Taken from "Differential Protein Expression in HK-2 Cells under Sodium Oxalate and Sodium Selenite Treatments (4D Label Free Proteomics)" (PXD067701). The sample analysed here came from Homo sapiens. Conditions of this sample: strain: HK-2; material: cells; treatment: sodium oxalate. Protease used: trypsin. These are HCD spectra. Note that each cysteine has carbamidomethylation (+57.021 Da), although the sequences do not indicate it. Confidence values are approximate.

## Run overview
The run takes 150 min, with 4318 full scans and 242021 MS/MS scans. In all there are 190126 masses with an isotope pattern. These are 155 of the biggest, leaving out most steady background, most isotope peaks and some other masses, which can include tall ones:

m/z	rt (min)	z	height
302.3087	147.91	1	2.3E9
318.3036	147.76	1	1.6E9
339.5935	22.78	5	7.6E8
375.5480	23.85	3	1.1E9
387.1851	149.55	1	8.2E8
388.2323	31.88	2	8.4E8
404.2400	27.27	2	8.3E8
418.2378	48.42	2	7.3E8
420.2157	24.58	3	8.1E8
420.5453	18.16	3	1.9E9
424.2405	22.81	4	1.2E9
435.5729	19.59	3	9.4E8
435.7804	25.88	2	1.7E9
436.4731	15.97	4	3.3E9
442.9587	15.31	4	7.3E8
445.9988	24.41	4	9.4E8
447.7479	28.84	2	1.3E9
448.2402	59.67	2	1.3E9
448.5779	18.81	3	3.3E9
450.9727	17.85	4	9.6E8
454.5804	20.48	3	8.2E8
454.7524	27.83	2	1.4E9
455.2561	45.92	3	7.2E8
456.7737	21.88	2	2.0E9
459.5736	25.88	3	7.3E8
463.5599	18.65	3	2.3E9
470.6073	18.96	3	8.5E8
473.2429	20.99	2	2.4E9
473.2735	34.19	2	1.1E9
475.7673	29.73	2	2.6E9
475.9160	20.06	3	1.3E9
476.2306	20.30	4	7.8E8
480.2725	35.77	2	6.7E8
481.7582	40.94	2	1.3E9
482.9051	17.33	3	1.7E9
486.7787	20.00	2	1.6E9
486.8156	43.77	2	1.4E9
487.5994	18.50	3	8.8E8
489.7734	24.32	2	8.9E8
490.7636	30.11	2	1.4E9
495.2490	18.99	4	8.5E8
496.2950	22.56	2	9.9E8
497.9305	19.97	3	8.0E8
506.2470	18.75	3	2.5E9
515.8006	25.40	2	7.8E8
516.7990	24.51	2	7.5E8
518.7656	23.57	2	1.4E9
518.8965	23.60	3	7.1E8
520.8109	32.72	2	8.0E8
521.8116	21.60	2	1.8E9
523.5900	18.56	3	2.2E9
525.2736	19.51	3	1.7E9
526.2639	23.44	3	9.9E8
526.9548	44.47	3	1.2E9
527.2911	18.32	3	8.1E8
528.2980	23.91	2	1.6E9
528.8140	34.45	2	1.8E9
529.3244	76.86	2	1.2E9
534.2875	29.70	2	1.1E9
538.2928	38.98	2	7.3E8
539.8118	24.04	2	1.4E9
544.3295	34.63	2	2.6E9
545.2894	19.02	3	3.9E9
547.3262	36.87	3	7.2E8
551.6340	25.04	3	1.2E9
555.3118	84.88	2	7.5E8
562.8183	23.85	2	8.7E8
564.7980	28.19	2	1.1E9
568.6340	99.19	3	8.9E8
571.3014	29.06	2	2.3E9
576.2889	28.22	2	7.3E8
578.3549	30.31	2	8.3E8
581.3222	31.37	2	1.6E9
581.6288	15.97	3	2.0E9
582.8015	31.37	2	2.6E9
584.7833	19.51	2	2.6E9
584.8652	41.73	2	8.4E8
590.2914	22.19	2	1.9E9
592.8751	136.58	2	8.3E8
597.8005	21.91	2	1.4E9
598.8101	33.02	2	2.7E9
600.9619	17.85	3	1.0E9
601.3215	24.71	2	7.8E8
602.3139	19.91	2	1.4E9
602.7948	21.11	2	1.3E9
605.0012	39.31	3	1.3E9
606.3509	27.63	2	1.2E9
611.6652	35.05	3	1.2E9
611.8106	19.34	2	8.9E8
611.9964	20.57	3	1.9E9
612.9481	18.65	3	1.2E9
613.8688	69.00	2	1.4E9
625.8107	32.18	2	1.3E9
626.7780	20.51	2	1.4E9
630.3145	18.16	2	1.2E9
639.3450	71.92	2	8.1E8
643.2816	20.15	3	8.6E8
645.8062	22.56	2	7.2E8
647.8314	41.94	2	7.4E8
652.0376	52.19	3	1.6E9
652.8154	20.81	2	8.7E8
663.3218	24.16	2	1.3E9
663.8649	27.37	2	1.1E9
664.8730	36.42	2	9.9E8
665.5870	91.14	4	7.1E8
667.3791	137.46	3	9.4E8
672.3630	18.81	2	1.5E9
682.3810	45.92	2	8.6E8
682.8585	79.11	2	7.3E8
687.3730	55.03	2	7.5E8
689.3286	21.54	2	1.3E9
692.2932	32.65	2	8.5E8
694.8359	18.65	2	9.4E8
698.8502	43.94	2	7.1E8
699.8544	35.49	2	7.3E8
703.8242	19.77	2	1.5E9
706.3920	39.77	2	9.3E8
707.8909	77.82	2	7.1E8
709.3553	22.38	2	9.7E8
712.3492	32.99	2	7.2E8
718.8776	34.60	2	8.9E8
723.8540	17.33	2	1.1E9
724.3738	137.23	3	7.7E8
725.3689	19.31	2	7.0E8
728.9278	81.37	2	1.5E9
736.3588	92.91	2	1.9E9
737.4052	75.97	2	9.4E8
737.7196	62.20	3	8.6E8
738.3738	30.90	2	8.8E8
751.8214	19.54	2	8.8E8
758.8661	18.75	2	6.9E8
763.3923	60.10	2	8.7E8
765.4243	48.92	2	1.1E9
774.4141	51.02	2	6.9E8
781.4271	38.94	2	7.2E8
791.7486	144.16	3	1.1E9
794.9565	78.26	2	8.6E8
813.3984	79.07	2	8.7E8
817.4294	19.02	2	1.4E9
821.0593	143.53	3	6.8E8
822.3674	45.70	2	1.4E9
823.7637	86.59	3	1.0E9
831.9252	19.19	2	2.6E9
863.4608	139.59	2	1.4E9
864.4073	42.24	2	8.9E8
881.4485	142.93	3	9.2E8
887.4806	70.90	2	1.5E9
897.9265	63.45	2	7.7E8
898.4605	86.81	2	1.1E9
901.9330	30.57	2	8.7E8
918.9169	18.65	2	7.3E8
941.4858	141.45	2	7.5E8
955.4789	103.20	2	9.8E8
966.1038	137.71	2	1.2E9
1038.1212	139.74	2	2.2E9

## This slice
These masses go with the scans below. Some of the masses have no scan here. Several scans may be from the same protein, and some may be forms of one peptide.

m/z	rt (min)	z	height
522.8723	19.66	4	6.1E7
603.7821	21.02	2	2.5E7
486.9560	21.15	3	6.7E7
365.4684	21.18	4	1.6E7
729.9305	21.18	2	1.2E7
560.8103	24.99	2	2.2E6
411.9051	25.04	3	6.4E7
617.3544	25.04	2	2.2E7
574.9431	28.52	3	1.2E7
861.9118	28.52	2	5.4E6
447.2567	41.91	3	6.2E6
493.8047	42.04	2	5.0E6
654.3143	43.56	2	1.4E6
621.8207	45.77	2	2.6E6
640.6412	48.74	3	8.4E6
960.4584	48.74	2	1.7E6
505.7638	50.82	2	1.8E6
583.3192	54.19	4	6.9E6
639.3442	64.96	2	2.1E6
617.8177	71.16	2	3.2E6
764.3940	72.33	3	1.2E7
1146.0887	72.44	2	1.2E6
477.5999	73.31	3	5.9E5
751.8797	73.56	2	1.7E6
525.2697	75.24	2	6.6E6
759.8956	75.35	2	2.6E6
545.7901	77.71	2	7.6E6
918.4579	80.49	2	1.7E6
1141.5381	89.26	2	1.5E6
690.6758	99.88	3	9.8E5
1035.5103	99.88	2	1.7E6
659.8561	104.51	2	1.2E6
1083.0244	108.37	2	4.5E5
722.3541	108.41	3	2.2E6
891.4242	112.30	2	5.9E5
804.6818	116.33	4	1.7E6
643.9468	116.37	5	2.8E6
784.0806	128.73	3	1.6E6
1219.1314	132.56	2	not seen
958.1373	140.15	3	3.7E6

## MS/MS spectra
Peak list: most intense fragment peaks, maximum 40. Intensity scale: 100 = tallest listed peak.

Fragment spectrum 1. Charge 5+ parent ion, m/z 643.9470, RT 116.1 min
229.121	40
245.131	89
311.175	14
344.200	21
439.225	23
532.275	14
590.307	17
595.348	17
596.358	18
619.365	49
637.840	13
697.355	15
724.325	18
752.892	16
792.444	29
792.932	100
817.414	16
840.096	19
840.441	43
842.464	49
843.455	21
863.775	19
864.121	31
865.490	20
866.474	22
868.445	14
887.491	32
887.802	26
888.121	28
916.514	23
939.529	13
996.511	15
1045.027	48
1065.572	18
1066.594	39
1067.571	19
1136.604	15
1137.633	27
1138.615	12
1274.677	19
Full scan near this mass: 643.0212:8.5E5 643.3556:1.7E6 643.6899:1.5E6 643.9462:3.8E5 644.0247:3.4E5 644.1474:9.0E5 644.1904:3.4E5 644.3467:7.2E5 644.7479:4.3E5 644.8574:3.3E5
Likeliest peptide: EVLDVAAGMIKPGVTTEEIDHAVHLACIAR, very likely
Fragment matches: 229.121 is b2 | 439.225 is b4-H2O | 590.307 is y5 | 752.892 is y13(2+) | 817.414 is y14(2+) | 840.096 is y23(3+) | 840.441 is y7 | 863.775 is y24(3+) | 939.529 is y8 | 996.511 is y18(2+) | 1045.027 is y19(2+)

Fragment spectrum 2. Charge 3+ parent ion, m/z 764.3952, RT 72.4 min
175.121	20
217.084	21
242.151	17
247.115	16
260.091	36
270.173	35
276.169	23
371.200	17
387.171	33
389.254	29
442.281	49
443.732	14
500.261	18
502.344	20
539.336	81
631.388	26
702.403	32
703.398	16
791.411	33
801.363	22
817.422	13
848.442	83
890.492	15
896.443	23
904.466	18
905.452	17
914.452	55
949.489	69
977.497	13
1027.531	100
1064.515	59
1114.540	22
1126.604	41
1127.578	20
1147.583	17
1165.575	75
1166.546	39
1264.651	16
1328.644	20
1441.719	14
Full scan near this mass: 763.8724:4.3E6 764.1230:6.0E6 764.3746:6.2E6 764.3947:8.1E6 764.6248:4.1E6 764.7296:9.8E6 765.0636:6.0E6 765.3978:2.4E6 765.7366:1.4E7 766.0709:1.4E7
Likeliest peptide: SAQFEHTLLVTDTGCEILTR, near certain
Fragment matches: 175.121 is y1 | 217.084 is int(TD) | 276.169 is y2 | 389.254 is y3 | 502.344 is y4 | 631.388 is y5 | 791.411 is y6 | 801.363 is b7 | 848.442 is y7 | 896.443 is b8-H2O | 914.452 is b8 | 949.489 is y8 | 1027.531 is b9 | 1064.515 is y9 | 1126.604 is b10 | 1165.575 is y10 | 1264.651 is y11

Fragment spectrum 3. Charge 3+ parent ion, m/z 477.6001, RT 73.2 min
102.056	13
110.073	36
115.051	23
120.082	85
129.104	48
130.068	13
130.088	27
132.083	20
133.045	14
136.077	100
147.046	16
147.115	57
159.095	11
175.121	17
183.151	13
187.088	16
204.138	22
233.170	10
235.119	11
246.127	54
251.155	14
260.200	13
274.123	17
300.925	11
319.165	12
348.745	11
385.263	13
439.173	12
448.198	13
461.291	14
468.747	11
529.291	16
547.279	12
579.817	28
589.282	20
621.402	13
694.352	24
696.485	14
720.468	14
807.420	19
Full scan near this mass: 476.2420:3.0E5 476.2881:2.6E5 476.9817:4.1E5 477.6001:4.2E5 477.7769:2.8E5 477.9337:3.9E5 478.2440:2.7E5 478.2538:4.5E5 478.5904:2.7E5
Likeliest peptide: YPLHILFVEDGK, near certain
Fragment matches: 102.056 is imm E | 110.073 is imm H | 120.082 is imm F | 129.104 is y1-H2O | 130.088 is y1-NH3 | 136.077 is imm Y | 147.115 is y1 | 204.138 is y2 | 251.155 is int(LH) | 319.165 is y3 | 448.198 is y4 | 461.291 is int(PLHI) | 529.291 is y9(2+) | 547.279 is y5 | 694.352 is y6 | 807.420 is y7

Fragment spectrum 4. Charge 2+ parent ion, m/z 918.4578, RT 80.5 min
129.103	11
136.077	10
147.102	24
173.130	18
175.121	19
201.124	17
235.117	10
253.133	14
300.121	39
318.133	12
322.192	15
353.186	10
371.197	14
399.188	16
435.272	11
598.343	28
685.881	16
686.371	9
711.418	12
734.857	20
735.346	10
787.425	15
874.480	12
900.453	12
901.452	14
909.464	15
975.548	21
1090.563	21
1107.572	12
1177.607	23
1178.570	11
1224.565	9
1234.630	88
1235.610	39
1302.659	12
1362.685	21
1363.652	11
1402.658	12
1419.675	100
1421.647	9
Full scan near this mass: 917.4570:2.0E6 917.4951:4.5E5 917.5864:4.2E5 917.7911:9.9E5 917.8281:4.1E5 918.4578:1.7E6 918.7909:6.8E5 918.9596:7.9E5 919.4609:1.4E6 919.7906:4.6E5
Likeliest peptide: ESTVGQGSDTYIYIFR, near certain
Fragment matches: 136.077 is imm Y | 173.130 is int(TV-CO) | 175.121 is y1 | 201.124 is int(TV) | 300.121 is b3-H2O | 318.133 is b3 | 322.192 is y2 | 399.188 is b4-H2O | 435.272 is y3 | 598.343 is y4 | 711.418 is y5 | 874.480 is y6 | 909.464 is p-H2O(2+) | 975.548 is y7 | 1090.563 is y8 | 1177.607 is y9 | 1234.630 is y10 | 1362.685 is y11 | 1402.658 is y12-NH3 | 1419.675 is y12

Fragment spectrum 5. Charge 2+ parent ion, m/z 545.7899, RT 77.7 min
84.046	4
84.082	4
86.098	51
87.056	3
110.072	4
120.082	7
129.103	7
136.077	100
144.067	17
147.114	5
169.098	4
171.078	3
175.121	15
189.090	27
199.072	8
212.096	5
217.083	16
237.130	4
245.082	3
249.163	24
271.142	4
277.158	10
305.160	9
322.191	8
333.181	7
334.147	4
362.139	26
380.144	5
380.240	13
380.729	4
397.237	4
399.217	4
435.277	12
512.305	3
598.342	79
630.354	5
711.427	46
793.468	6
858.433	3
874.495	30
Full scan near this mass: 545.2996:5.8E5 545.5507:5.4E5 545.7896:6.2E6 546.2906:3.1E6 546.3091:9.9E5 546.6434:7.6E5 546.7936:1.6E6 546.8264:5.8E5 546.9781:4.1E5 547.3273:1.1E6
Compared with scan 4, this peptide measures about 745.34 Da lighter. Recurring here: that scan's y1, y2, y3, y4, y5 and y6.
Likeliest peptide: DTYIYIFR, near certain
Fragment matches: 86.098 is imm L/I | 120.082 is imm F | 136.077 is imm Y | 175.121 is y1 | 189.090 is a2 | 199.072 is b2-H2O | 217.083 is b2 | 249.163 is int(YI-CO) | 277.158 is int(YI) | 322.191 is y2 | 362.139 is b3-H2O | 435.277 is y3 | 598.342 is y4 | 711.427 is y5 | 874.495 is y6

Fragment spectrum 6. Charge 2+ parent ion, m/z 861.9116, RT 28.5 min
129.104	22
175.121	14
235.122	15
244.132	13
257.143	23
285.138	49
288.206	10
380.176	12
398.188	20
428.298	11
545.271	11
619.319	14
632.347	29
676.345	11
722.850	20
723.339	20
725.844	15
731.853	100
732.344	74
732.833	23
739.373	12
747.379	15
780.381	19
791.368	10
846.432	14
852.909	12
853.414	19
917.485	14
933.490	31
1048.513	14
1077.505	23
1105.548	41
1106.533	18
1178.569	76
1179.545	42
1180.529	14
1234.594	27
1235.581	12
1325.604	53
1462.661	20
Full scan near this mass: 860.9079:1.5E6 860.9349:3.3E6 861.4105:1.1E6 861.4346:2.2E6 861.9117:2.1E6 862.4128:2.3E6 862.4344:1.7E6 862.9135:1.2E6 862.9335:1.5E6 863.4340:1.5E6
Likeliest peptide: YPHFTCAVDTENIR, near certain
Fragment matches: 175.121 is y1 | 235.122 is int(PH) | 257.143 is int(HF-CO) | 285.138 is int(HF) | 288.206 is y2 | 380.176 is b3-H2O | 398.188 is b3 | 632.347 is y5 | 722.850 is y12-H2O(2+) | 723.339 is y12-NH3(2+) | 731.853 is y12(2+) | 747.379 is y6 | 780.381 is y13(2+) | 846.432 is y7 | 852.909 is p-H2O(2+) | 853.414 is p-H2O(2+)+i | 917.485 is y8 | 1077.505 is y9 | 1178.569 is y10 | 1325.604 is y11 | 1462.661 is y12

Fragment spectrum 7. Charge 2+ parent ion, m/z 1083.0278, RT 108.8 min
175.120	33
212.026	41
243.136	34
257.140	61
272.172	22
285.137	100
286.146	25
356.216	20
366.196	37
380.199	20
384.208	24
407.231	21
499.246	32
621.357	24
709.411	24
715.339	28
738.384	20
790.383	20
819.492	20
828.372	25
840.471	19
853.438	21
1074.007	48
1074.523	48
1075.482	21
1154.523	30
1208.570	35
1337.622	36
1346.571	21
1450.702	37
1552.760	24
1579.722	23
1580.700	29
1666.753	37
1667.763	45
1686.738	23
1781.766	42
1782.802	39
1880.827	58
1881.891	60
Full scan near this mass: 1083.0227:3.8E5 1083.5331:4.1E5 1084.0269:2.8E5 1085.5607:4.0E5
Likeliest peptide: HFVDSELECNDVVLFWR, near certain
Fragment matches: 175.120 is y1 | 257.140 is a2 | 285.137 is b2 | 356.216 is a3 | 366.196 is b3-H2O | 384.208 is b3 | 621.357 is y4 | 790.383 is y12(2+) | 819.492 is y6 | 1074.007 is p-H2O(2+) | 1074.523 is p-NH3(2+) | 1208.570 is y9 | 1337.622 is y10 | 1450.702 is y11

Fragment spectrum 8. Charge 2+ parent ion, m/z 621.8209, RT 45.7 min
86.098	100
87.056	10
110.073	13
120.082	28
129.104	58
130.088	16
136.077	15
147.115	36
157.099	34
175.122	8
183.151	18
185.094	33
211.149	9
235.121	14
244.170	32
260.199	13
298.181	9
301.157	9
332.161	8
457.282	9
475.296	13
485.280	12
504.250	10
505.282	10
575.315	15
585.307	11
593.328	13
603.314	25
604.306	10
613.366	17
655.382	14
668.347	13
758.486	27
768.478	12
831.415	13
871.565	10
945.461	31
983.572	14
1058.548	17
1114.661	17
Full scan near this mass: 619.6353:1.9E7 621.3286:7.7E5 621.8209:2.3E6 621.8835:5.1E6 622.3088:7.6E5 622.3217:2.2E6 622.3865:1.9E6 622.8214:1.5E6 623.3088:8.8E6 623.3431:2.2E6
Likeliest peptide: SPLNYYNFPK, near certain
Fragment matches: 86.098 is imm L/I | 87.056 is imm N | 120.082 is imm F | 129.104 is y1-H2O | 130.088 is y1-NH3 | 136.077 is imm Y | 147.115 is y1 | 157.099 is a2 | 183.151 is int(PL-CO) | 185.094 is b2 | 211.149 is int(PL) | 244.170 is y2 | 298.181 is b3 | 505.282 is y4 | 668.347 is y5 | 831.415 is y6 | 945.461 is y7 | 1058.548 is y8

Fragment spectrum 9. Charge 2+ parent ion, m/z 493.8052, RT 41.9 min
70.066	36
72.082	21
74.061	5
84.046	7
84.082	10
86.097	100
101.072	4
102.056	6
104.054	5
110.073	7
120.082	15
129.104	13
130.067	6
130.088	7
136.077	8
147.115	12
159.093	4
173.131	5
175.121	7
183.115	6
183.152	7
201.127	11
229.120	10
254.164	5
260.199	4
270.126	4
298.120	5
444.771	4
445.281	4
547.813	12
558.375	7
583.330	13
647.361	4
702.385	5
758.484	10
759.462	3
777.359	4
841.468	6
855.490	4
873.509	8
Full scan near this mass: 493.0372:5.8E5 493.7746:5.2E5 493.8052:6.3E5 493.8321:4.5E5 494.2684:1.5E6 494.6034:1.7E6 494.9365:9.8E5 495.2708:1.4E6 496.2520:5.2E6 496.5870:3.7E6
Likeliest peptide: IDTVINALK, near certain
Fragment matches: 72.082 is imm V | 74.061 is imm T | 84.082 is imm K-NH3 | 86.097 is imm L/I | 129.104 is y1-H2O | 130.088 is y1-NH3 | 147.115 is y1 | 201.127 is a2 | 229.120 is b2 | 260.199 is y2 | 445.281 is y4 | 758.484 is y7 | 873.509 is y8

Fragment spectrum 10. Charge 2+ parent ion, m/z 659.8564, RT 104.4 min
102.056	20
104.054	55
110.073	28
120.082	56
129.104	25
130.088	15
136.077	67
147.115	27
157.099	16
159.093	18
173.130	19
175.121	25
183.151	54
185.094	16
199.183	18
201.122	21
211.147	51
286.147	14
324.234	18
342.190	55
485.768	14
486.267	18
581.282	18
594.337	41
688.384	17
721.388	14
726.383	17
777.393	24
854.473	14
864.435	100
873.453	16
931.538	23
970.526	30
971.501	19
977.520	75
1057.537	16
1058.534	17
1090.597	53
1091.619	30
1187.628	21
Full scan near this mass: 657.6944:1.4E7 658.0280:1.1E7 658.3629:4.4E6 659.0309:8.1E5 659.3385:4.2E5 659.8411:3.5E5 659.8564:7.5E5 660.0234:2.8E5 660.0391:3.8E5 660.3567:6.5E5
Likeliest peptide: MPLLSCLESLR, near certain
Fragment matches: 102.056 is imm E | 104.054 is imm M | 175.121 is y1 | 324.234 is int(PLL) | 342.190 is b3 | 486.267 is y4-H2O | 594.337 is y10(2+) | 777.393 is y6 | 864.435 is y7 | 977.520 is y8 | 1090.597 is y9 | 1187.628 is y10

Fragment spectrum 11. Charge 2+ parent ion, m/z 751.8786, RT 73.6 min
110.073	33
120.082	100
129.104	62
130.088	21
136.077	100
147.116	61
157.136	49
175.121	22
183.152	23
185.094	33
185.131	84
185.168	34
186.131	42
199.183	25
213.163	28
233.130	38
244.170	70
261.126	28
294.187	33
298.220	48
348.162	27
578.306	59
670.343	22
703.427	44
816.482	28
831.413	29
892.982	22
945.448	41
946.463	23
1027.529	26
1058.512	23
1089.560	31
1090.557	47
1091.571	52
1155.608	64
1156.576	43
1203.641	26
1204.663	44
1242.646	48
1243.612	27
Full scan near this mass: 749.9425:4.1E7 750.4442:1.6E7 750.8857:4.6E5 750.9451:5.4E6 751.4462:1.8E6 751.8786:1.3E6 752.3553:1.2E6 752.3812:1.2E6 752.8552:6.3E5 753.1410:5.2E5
Against scan 8, this peptide measures about 260.12 Da heavier. The peaks in common include scan 8's y1, y2, y6 and y7.
Likeliest peptide: YPSPLNYYNFPK, near certain
Fragment matches: 120.082 is imm F | 129.104 is y1-H2O | 130.088 is y1-NH3 | 136.077 is imm Y | 147.116 is y1 | 233.130 is a2 | 244.170 is y2 | 261.126 is b2 | 348.162 is b3 | 578.306 is y9(2+) | 670.343 is y11(2+) | 831.413 is y6 | 945.448 is y7 | 1058.512 is y8 | 1155.608 is y9 | 1242.646 is y10

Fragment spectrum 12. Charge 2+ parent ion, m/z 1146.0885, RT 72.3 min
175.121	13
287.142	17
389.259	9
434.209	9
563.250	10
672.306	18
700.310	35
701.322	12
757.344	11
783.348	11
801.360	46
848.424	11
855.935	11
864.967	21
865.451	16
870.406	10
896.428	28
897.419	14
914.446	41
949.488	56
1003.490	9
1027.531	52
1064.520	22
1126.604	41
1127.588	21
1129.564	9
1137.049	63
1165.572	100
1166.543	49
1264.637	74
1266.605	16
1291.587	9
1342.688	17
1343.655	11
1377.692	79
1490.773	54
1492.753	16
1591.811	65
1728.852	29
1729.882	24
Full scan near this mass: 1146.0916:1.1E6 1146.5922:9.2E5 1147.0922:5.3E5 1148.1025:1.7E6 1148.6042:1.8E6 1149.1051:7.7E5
The same neutral mass as scan 2, in a different charge state and at about the same time. The peaks in common include that scan's b10, y1, y3, y7, y8, y9, y10 and y11.
Likeliest peptide: SAQFEHTLLVTDTGCEILTR, near certain
Fragment matches: 175.121 is y1 | 287.142 is b3 | 389.259 is y3 | 434.209 is b4 | 563.250 is b5 | 700.310 is b6 | 783.348 is b7-H2O | 801.360 is b7 | 848.424 is y7 | 855.935 is y15-H2O(2+) | 864.967 is y15(2+) | 896.428 is b8-H2O | 897.419 is b8-NH3 | 914.446 is b8 | 949.488 is y8 | 1027.531 is b9 | 1064.520 is y9 | 1126.604 is b10 | 1137.049 is p-H2O(2+) | 1165.572 is y10 | 1264.637 is y11 | 1342.688 is b12 | 1377.692 is y12 | 1490.773 is y13

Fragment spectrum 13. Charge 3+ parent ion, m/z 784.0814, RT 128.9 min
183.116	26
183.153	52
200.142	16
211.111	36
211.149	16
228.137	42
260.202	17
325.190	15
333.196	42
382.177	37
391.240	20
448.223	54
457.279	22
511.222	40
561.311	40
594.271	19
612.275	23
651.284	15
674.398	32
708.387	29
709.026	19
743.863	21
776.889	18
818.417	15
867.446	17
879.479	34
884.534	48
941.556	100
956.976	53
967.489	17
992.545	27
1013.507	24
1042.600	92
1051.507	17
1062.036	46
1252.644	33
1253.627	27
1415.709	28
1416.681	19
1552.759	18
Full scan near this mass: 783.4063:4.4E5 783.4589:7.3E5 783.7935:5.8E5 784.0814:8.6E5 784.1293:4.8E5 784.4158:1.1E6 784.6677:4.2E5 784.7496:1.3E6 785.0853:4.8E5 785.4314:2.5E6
Likeliest peptide: INPLGGFVHYGEVTNDFVMLK, very likely
Fragment matches: 200.142 is a2 | 211.111 is b2-NH3 | 228.137 is b2 | 260.202 is y2 | 325.190 is b3 | 391.240 is y3 | 776.889 is y13(2+) | 956.976 is y17(2+) | 967.489 is y8 | 1013.507 is y18(2+) | 1062.036 is y19(2+) | 1252.644 is y11 | 1415.709 is y12 | 1552.759 is y13

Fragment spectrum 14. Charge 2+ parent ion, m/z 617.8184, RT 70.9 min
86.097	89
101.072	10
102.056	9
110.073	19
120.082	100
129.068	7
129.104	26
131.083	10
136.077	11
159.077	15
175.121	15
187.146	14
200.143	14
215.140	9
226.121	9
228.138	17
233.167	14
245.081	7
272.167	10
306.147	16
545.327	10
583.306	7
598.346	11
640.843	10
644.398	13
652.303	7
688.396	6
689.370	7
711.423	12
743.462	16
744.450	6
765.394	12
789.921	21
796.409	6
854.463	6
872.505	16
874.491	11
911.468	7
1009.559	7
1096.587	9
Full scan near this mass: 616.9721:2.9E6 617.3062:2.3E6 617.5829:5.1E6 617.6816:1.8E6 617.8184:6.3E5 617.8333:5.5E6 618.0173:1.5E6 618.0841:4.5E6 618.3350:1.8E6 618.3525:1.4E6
Compared with scan 5, this peptide measures about 144.06 Da heavier. Shared peaks include scan 5's y1, y4, y5 and y6.
Likeliest peptide: GSDTYIYIFR, likely
Fragment matches: 86.097 is imm L/I | 120.082 is imm F | 136.077 is imm Y | 175.121 is y1 | 598.346 is y4 | 711.423 is y5 | 874.491 is y6

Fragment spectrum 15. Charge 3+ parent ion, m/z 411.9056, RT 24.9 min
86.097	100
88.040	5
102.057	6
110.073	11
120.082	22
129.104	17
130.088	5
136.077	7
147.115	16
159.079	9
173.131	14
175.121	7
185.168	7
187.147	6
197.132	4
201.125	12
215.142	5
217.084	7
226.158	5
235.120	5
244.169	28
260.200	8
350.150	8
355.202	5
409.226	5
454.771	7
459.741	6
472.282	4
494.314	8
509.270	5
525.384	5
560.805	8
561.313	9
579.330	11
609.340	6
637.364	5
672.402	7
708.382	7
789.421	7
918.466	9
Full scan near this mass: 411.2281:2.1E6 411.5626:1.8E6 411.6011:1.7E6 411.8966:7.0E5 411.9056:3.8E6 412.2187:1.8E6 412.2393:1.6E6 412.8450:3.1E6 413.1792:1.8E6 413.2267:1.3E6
Likeliest peptide: LPDHVSIVEPK, near certain
Fragment matches: 86.097 is imm L/I | 88.040 is imm D | 102.057 is imm E | 110.073 is imm H | 129.104 is y1-H2O | 130.088 is y1-NH3 | 147.115 is y1 | 173.131 is int(SI-CO) | 201.125 is int(SI) | 226.158 is y2-H2O | 244.169 is y2 | 350.150 is int(PDH) | 355.202 is y3-H2O | 454.771 is y8(2+) | 472.282 is y4 | 560.805 is y10(2+) | 672.402 is y6

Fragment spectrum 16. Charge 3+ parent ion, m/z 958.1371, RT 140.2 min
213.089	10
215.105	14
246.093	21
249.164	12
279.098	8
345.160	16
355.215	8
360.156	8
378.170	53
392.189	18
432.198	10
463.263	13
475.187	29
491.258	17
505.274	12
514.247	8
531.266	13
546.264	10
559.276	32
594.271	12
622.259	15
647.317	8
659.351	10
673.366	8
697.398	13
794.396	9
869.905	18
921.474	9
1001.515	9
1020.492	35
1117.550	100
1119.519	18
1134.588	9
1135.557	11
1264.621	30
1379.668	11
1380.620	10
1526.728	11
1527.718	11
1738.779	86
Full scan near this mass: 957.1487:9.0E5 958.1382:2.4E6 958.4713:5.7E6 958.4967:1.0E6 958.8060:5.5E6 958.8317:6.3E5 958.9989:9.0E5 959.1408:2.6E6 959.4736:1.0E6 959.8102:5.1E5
Likeliest peptide: VDYILSVMNVPDFDFPPEFYEHAK, very likely
Fragment matches: 213.089 is int(PD) | 215.105 is b2 | 246.093 is int(MN) | 345.160 is int(VMN) | 355.215 is y3 | 360.156 is b3-H2O | 378.170 is b3 | 392.189 is int(DYI) | 432.198 is int(SVMN) | 463.263 is a4 | 475.187 is int(PDFD) | 491.258 is b4 | 505.274 is int(DYIL) | 559.276 is y9(2+) | 622.259 is int(PDFDF) | 647.317 is y5 | 673.366 is b6-H2O | 794.396 is y6 | 869.905 is y14(2+) | 921.474 is b8 | 1020.492 is y8 | 1117.550 is y9 | 1134.588 is b10 | 1264.621 is y10 | 1379.668 is y11 | 1526.728 is y12 | 1738.779 is y14

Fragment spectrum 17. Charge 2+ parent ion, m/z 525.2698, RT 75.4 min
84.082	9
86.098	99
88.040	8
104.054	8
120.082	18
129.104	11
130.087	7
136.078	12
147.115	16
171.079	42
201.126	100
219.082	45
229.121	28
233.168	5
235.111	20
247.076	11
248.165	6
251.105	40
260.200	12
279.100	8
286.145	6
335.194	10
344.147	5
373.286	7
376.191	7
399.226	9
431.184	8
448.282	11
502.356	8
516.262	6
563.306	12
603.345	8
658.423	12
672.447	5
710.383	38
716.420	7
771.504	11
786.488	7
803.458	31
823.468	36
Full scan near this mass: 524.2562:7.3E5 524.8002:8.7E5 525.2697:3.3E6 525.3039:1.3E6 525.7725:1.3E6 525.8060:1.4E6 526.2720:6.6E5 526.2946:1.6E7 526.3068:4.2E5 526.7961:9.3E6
Likeliest peptide: DMSLDDIIK, near certain
Fragment matches: 84.082 is imm K-NH3 | 86.098 is imm L/I | 88.040 is a1 | 104.054 is imm M | 129.104 is y1-H2O | 130.087 is y1-NH3 | 147.115 is y1 | 219.082 is a2 | 247.076 is b2 | 260.200 is y2 | 344.147 is int(LDD) | 373.286 is y3 | 431.184 is int(SLDD) | 516.262 is p-H2O(2+) | 603.345 is y5 | 716.420 is y6 | 803.458 is y7

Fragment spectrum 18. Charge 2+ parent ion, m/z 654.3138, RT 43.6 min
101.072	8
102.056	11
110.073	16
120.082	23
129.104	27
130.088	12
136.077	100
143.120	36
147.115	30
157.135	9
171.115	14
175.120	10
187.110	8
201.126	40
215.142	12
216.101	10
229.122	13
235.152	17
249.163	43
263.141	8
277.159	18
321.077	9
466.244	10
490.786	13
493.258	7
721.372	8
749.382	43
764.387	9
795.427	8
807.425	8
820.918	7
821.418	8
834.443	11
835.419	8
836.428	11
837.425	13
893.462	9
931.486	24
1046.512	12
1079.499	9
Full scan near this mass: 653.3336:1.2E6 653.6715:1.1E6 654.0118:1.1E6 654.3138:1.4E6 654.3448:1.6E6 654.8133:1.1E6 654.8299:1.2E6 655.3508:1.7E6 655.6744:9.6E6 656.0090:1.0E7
Likeliest peptide: DINTDPWAGYR, toss-up
Fragment matches: 136.077 is imm Y | 175.120 is y1 | 201.126 is a2 | 229.122 is b2 | 466.244 is y4 | 749.382 is y6 | 1079.499 is y9

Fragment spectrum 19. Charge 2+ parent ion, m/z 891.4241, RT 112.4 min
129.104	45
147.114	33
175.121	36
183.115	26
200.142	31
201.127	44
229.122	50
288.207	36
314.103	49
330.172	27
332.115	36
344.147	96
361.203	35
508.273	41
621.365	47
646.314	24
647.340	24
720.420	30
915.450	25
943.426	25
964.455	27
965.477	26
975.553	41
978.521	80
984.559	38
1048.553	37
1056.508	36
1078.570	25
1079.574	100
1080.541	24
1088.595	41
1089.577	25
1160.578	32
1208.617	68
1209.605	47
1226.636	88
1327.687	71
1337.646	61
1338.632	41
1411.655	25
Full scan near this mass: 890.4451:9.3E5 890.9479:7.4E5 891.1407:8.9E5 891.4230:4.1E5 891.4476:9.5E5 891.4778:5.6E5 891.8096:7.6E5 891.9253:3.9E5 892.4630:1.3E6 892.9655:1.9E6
Compared with scan 7, the neutral mass is about 383.21 Da lighter. Shared peaks include scan 7's y1, y4 and y10.
Likeliest peptide: DSELECNDVVLFWR, near certain
Fragment matches: 175.121 is y1 | 314.103 is b3-H2O | 332.115 is b3 | 361.203 is y2 | 508.273 is y3 | 621.365 is y4 | 720.420 is y5 | 1208.617 is y9 | 1337.646 is y10

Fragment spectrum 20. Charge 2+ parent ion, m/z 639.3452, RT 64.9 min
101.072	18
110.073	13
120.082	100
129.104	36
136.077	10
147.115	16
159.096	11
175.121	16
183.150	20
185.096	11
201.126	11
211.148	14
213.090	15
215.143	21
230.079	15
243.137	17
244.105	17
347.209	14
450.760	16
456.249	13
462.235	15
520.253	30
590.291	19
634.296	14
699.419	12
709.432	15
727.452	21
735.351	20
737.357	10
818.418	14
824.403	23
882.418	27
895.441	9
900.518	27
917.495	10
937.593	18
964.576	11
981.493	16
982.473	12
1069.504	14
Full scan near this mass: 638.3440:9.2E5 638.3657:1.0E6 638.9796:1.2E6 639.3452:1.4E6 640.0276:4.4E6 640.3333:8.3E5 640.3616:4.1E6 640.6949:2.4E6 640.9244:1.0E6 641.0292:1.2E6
Likeliest peptide: ETFPTILEEAK, long shot
Fragment matches: 120.082 is imm F | 129.104 is y1-H2O | 147.115 is y1 | 201.126 is y2-NH3 | 213.090 is b2-H2O | 450.760 is y8(2+) | 900.518 is y8

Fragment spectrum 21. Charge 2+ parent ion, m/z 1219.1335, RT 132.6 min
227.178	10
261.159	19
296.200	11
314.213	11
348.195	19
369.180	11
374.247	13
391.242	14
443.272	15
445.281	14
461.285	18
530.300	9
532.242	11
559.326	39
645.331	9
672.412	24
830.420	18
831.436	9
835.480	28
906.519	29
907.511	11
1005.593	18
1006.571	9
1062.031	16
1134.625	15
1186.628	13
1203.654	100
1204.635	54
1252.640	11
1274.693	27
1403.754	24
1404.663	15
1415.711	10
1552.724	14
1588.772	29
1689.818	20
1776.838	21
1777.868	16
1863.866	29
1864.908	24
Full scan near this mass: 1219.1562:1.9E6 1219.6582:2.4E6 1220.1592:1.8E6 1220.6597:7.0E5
Compared with scan 13, this peptide measures about 87.03 Da heavier. Shared peaks include that scan's y3, y11, y12 and y19(2+).
Likeliest peptide: SINPLGGFVHYGEVTNDFVMLK, toss-up
Fragment matches: 391.242 is y3 | 1062.031 is y19(2+) | 1252.640 is y11 | 1415.711 is y12 | 1552.724 is y13

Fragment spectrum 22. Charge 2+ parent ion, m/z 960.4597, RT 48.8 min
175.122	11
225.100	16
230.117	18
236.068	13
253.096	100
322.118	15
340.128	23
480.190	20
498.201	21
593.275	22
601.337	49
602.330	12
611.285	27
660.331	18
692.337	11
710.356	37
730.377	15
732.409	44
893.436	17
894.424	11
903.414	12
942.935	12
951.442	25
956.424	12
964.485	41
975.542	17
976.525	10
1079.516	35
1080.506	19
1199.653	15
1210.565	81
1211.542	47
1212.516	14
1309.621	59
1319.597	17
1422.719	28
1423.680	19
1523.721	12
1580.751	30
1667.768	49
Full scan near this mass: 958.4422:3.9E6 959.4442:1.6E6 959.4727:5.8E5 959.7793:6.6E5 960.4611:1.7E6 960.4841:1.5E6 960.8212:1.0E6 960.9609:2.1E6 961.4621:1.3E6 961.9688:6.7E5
Likeliest peptide: DHSGTLVMDAYEPEISR, near certain
Fragment matches: 175.122 is y1 | 225.100 is a2 | 253.096 is b2 | 322.118 is b3-H2O | 340.128 is b3 | 480.190 is b5-H2O | 498.201 is b5 | 593.275 is b6-H2O | 601.337 is y5 | 611.285 is b6 | 692.337 is b7-H2O | 710.356 is b7 | 730.377 is y6 | 893.436 is y7 | 894.424 is y16-NH3(2+) | 951.442 is p-H2O(2+) | 956.424 is b9 | 964.485 is y8 | 1079.516 is y9 | 1210.565 is y10 | 1309.621 is y11 | 1319.597 is b12 | 1422.719 is y12 | 1580.751 is y14

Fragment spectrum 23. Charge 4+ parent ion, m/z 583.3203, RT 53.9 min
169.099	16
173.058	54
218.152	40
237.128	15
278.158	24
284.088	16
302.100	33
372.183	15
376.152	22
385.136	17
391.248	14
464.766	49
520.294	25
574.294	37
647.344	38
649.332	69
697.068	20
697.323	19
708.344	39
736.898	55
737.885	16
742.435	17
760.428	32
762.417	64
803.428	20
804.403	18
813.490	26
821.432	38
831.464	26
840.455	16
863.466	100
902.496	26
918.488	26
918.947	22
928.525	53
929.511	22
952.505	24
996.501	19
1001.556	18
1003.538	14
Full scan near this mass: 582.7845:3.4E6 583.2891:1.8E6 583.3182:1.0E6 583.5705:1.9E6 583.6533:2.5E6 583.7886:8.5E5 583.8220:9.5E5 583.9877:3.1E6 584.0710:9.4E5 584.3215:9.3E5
Likeliest peptide: IKPGVTTEEIDHAVHLACIAR, long shot
Fragment matches: 736.898 is b14-H2O(2+) | 840.455 is y7 | 996.501 is y18(2+)

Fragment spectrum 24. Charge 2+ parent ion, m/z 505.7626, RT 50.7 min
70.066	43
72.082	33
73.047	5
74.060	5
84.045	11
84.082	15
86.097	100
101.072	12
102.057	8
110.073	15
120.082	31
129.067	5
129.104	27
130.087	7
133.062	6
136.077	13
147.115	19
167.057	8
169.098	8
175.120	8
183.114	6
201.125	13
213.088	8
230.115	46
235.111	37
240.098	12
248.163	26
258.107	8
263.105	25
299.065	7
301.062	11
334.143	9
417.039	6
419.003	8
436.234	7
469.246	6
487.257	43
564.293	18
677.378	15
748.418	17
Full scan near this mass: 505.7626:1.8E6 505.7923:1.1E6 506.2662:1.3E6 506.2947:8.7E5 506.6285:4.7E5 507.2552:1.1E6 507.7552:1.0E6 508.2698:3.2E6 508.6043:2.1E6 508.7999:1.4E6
Likeliest peptide: DFAIQFNR, near certain
Fragment matches: 84.045 is imm Q-NH3 | 86.097 is imm L/I | 101.072 is imm Q | 120.082 is imm F | 175.120 is y1 | 235.111 is a2 | 263.105 is b2 | 334.143 is b3 | 436.234 is y3 | 564.293 is y4 | 677.378 is y5 | 748.418 is y6

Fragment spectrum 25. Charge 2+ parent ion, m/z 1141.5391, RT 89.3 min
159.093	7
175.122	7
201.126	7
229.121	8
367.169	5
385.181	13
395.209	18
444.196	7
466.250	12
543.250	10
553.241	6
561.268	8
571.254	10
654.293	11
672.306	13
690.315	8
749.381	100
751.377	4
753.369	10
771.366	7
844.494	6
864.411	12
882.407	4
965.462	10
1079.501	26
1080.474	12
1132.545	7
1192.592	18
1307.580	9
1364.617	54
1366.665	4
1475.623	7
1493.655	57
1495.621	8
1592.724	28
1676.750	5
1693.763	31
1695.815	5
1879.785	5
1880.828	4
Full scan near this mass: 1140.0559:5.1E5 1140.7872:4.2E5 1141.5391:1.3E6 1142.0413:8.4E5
Likeliest peptide: EVSSWTVEGDINTDPWAGYR, near certain
Fragment matches: 159.093 is imm W | 175.122 is y1 | 201.126 is a2 | 229.121 is b2 | 385.181 is b4-H2O | 395.209 is y3 | 466.250 is y4 | 571.254 is b5-H2O | 672.306 is b6-H2O | 690.315 is b6 | 749.381 is y6 | 771.366 is b7-H2O | 864.411 is y7 | 965.462 is y8 | 1079.501 is y9 | 1132.545 is p-H2O(2+) | 1192.592 is y10 | 1364.617 is y12 | 1493.655 is y13 | 1592.724 is y14 | 1676.750 is y15-NH3 | 1693.763 is y15

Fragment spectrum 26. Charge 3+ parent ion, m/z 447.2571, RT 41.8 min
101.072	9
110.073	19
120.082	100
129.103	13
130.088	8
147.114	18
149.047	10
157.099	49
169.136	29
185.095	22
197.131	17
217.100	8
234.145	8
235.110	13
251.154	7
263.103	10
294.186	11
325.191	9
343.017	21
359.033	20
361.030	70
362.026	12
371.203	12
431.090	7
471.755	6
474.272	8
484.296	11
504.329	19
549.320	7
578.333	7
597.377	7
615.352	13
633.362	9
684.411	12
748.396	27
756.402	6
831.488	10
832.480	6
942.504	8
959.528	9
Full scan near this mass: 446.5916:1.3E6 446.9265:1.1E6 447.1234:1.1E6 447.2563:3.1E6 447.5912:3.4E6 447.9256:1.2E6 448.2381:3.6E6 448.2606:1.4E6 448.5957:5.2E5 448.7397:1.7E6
Likeliest peptide: SPPVQFSLLHSK, near certain
Fragment matches: 101.072 is imm Q | 110.073 is imm H | 120.082 is imm F | 129.103 is y1-H2O | 130.088 is y1-NH3 | 147.114 is y1 | 157.099 is a2 | 169.136 is int(PV-CO) | 185.095 is b2 | 197.131 is int(PV) | 217.100 is int(FS-H2O) | 234.145 is y2 | 235.110 is int(FS) | 251.154 is int(LH) | 294.186 is int(PPV) | 325.191 is int(PVQ) | 371.203 is y3 | 471.755 is y8-NH3(2+) | 484.296 is y4 | 578.333 is y10(2+) | 597.377 is y5 | 684.411 is y6 | 831.488 is y7 | 942.504 is y8-NH3 | 959.528 is y8

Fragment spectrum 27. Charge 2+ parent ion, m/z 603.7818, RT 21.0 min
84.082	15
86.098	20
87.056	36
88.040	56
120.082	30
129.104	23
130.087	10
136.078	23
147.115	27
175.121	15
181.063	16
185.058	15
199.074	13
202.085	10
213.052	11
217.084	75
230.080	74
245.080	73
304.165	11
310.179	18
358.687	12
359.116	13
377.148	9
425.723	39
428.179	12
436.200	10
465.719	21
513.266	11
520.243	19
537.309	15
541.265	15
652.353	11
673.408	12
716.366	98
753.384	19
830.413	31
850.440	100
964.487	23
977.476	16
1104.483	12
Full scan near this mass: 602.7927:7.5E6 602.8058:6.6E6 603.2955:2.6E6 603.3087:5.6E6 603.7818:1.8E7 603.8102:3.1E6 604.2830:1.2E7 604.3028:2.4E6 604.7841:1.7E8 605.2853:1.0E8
Likeliest peptide: DNFNPVSEER, near certain
Fragment matches: 87.056 is imm N | 88.040 is a1 | 120.082 is imm F | 175.121 is y1 | 202.085 is a2 | 213.052 is b2-NH3 | 230.080 is b2 | 304.165 is y2 | 358.687 is y6(2+) | 377.148 is b3 | 520.243 is y4 | 716.366 is y6 | 830.413 is y7 | 977.476 is y8

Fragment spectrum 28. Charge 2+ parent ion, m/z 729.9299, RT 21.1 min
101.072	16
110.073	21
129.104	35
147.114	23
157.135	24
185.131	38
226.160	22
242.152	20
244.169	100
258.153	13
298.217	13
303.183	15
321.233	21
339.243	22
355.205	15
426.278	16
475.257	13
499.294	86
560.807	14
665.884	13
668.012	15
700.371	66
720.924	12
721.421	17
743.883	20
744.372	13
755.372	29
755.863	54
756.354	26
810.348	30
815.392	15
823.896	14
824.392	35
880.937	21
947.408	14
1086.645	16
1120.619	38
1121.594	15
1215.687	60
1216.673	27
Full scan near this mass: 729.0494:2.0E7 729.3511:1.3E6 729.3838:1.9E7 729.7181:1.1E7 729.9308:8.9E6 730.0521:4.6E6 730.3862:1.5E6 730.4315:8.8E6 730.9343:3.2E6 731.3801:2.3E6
Compared with scan 15, the neutral mass is about 225.15 Da heavier. The peaks in common include that scan's y1, y2 and y10(2+).
Likeliest peptide: KPLPDHVSIVEPK, very likely
Fragment matches: 110.073 is imm H | 129.104 is y1-H2O | 147.114 is y1 | 226.160 is b2 | 244.169 is y2 | 321.233 is b3-H2O | 339.243 is b3 | 355.205 is y3-H2O | 560.807 is y10(2+) | 665.884 is y12(2+) | 720.924 is p-H2O(2+) | 721.421 is p-NH3(2+) | 1086.645 is b10 | 1120.619 is y10 | 1215.687 is b11 | 1216.673 is y11-NH3
Probable second peptide in the scan: LALQLHPDRNPDDPQAQEK (3+), giving 185.131 is b2 | 298.217 is b3 | 426.278 is b4 | 475.257 is y4 | 700.371 is y6

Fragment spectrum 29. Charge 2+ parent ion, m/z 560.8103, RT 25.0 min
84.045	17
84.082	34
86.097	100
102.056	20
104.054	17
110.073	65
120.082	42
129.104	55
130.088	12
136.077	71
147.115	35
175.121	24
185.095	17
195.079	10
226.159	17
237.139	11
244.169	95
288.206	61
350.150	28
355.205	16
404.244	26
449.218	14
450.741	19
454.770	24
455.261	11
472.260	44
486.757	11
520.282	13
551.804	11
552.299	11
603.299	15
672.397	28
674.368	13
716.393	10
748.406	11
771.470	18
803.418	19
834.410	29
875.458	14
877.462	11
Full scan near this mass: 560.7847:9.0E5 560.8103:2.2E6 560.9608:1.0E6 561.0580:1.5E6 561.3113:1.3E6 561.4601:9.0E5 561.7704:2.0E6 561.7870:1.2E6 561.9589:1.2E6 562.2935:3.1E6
Relative to scan 15, the neutral mass is about 113.09 Da lighter. The peaks in common include scan 15's y1, y2, y6 and y8(2+).
Likeliest peptide: PDHVSIVEPK, near certain
Fragment matches: 84.045 is imm E-H2O | 84.082 is imm K-NH3 | 86.097 is imm L/I | 102.056 is imm E | 110.073 is imm H | 129.104 is y1-H2O | 130.088 is y1-NH3 | 147.115 is y1 | 185.095 is a2 | 195.079 is b2-H2O | 226.159 is y2-H2O | 237.139 is int(HV) | 244.169 is y2 | 350.150 is b3 | 355.205 is y3-H2O | 449.218 is b4 | 454.770 is y8(2+) | 551.804 is p-H2O(2+) | 552.299 is p-NH3(2+) | 672.397 is y6 | 748.406 is b7 | 771.470 is y7

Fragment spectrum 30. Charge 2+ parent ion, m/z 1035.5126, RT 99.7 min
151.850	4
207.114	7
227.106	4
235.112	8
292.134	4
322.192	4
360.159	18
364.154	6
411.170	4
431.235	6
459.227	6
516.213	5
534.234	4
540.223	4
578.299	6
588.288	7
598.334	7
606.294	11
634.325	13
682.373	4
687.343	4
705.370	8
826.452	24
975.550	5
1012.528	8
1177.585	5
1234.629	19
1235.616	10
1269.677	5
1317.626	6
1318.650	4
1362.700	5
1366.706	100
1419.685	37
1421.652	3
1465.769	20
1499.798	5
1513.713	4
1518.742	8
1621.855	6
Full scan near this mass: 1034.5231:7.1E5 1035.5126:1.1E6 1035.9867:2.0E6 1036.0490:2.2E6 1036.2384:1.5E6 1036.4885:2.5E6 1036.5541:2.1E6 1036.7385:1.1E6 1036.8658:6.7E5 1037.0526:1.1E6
Against scan 4, the neutral mass is about 234.11 Da heavier. Shared peaks include that scan's y2, y4, y9, y10 and y12.
Likeliest peptide: SFESTVGQGSDTYIYIFR, very likely
Fragment matches: 207.114 is a2 | 235.112 is b2 | 322.192 is y2 | 364.154 is b3 | 598.334 is y4 | 1177.585 is y9 | 1234.629 is y10 | 1419.685 is y12 | 1518.742 is y13

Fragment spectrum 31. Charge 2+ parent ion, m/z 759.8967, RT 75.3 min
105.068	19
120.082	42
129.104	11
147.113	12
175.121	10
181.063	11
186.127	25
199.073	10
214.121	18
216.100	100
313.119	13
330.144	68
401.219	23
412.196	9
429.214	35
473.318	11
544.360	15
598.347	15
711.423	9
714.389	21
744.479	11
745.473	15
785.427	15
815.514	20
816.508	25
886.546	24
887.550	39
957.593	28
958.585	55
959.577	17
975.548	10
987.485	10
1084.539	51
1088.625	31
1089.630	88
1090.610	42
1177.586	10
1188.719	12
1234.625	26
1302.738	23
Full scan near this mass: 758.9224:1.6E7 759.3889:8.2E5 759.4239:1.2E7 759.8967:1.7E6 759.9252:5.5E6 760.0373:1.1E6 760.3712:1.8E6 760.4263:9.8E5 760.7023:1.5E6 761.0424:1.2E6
Compared with scan 4, this peptide measures about 317.12 Da lighter. The peaks in common include that scan's y1, y4, y5, y7, y9 and y10.
Likeliest peptide: VGQGSDTYIYIFR, very likely
Fragment matches: 120.082 is imm F | 129.104 is a2 | 175.121 is y1 | 401.219 is a5 | 429.214 is b5 | 598.347 is y4 | 711.423 is y5 | 975.548 is y7 | 1177.586 is y9 | 1234.625 is y10

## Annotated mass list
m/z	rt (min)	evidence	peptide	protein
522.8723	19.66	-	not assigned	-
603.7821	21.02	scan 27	DNFNPVSEER	M6PR
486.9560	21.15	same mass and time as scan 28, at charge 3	KPLPDHVSIVEPK	RPS3
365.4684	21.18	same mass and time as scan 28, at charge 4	KPLPDHVSIVEPK	RPS3
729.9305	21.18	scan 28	KPLPDHVSIVEPK	RPS3
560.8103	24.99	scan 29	PDHVSIVEPK	RPS3
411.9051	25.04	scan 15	LPDHVSIVEPK	RPS3
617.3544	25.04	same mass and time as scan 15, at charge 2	LPDHVSIVEPK	RPS3
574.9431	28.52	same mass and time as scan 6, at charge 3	YPHFTCAVDTENIR	GNAS (or a close relative)
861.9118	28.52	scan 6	YPHFTCAVDTENIR	GNAS (or a close relative)
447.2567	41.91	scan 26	SPPVQFSLLHSK	AP2A1
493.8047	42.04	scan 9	IDTVINALK	AP2A1
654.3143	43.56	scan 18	DINTDPWAGYR (uncertain)	METAP1, if the peptide is right
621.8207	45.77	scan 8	SPLNYYNFPK	METAP1
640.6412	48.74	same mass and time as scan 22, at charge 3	DHSGTLVMDAYEPEISR	SPCS2
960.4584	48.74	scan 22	DHSGTLVMDAYEPEISR	SPCS2
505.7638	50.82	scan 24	DFAIQFNR	AP1B1
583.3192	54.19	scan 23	IKPGVTTEEIDHAVHLACIAR (only a guess)	METAP1, if the peptide is right
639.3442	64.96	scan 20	ETFPTILEEAK (only a guess)	DIAPH1, if the peptide is right
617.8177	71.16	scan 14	GSDTYIYIFR (uncertain)	M6PR, if the peptide is right
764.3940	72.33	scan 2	SAQFEHTLLVTDTGCEILTR	METAP1
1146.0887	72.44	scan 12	SAQFEHTLLVTDTGCEILTR	METAP1
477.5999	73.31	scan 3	YPLHILFVEDGK	AP1B1
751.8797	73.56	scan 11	YPSPLNYYNFPK	METAP1
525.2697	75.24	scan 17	DMSLDDIIK	ALYREF (or a close relative)
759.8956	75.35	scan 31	VGQGSDTYIYIFR	M6PR
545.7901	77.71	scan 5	DTYIYIFR	M6PR
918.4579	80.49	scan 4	ESTVGQGSDTYIYIFR	M6PR
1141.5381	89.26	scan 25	EVSSWTVEGDINTDPWAGYR	METAP1
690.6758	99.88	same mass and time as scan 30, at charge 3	SFESTVGQGSDTYIYIFR	M6PR
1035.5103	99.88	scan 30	SFESTVGQGSDTYIYIFR	M6PR
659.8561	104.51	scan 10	MPLLSCLESLR	DIAPH1
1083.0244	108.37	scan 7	HFVDSELECNDVVLFWR	OPA1
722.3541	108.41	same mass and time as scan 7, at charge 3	HFVDSELECNDVVLFWR	OPA1
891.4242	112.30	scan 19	DSELECNDVVLFWR	OPA1
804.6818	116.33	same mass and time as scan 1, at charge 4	EVLDVAAGMIKPGVTTEEIDHAVHLACIAR	METAP1
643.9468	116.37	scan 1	EVLDVAAGMIKPGVTTEEIDHAVHLACIAR	METAP1
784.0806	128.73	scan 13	INPLGGFVHYGEVTNDFVMLK	RPL3
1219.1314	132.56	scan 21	SINPLGGFVHYGEVTNDFVMLK (uncertain)	RPL3, if the peptide is right
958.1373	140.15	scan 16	VDYILSVMNVPDFDFPPEFYEHAK	GNAS

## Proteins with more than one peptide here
- Scans 1, 2, 8, 11, 12 and 25: 5 peptides of Methionine aminopeptidase 1 (METAP1, P53582). These scans cover residues 63-82, 148-177, 180-191 and 354-373 of its 386 residues. Scans 18 and 23 may belong here too.
- Scans 3 and 24: 2 peptides of AP-1 complex subunit beta-1 (AP1B1, Q10567). These scans cover residues 761-768 and 829-840 of its 949 residues.
- Scans 4, 5, 27, 30 and 31: 5 peptides of Cation-dependent mannose-6-phosphate receptor (M6PR, P20645). These scans cover residues 59-76 and 152-161 of its 277 residues. Scan 14 may belong here too.
- Scans 6 and 16: 2 peptides of Guanine nucleotide-binding protein G(s) subunit alpha isoforms short (GNAS, P63092). These scans cover residues 128-151 and 360-373 of its 394 residues. 1 of the peptides could also come from a close relative.
- Scans 7 and 19: 2 peptides of Dynamin-like GTPase OPA1, mitochondrial (OPA1, O60313). These scans cover residues 866-882 of its 960 residues.
- Scans 9 and 26: 2 peptides of AP-2 complex subunit alpha-1 (AP2A1, O95782). These scans cover residues 370-378 and 518-529 of its 977 residues.
- Scans 15, 28 and 29: 3 peptides of Small ribosomal subunit protein uS3 (RPS3, P23396). These scans cover residues 202-214 of its 243 residues.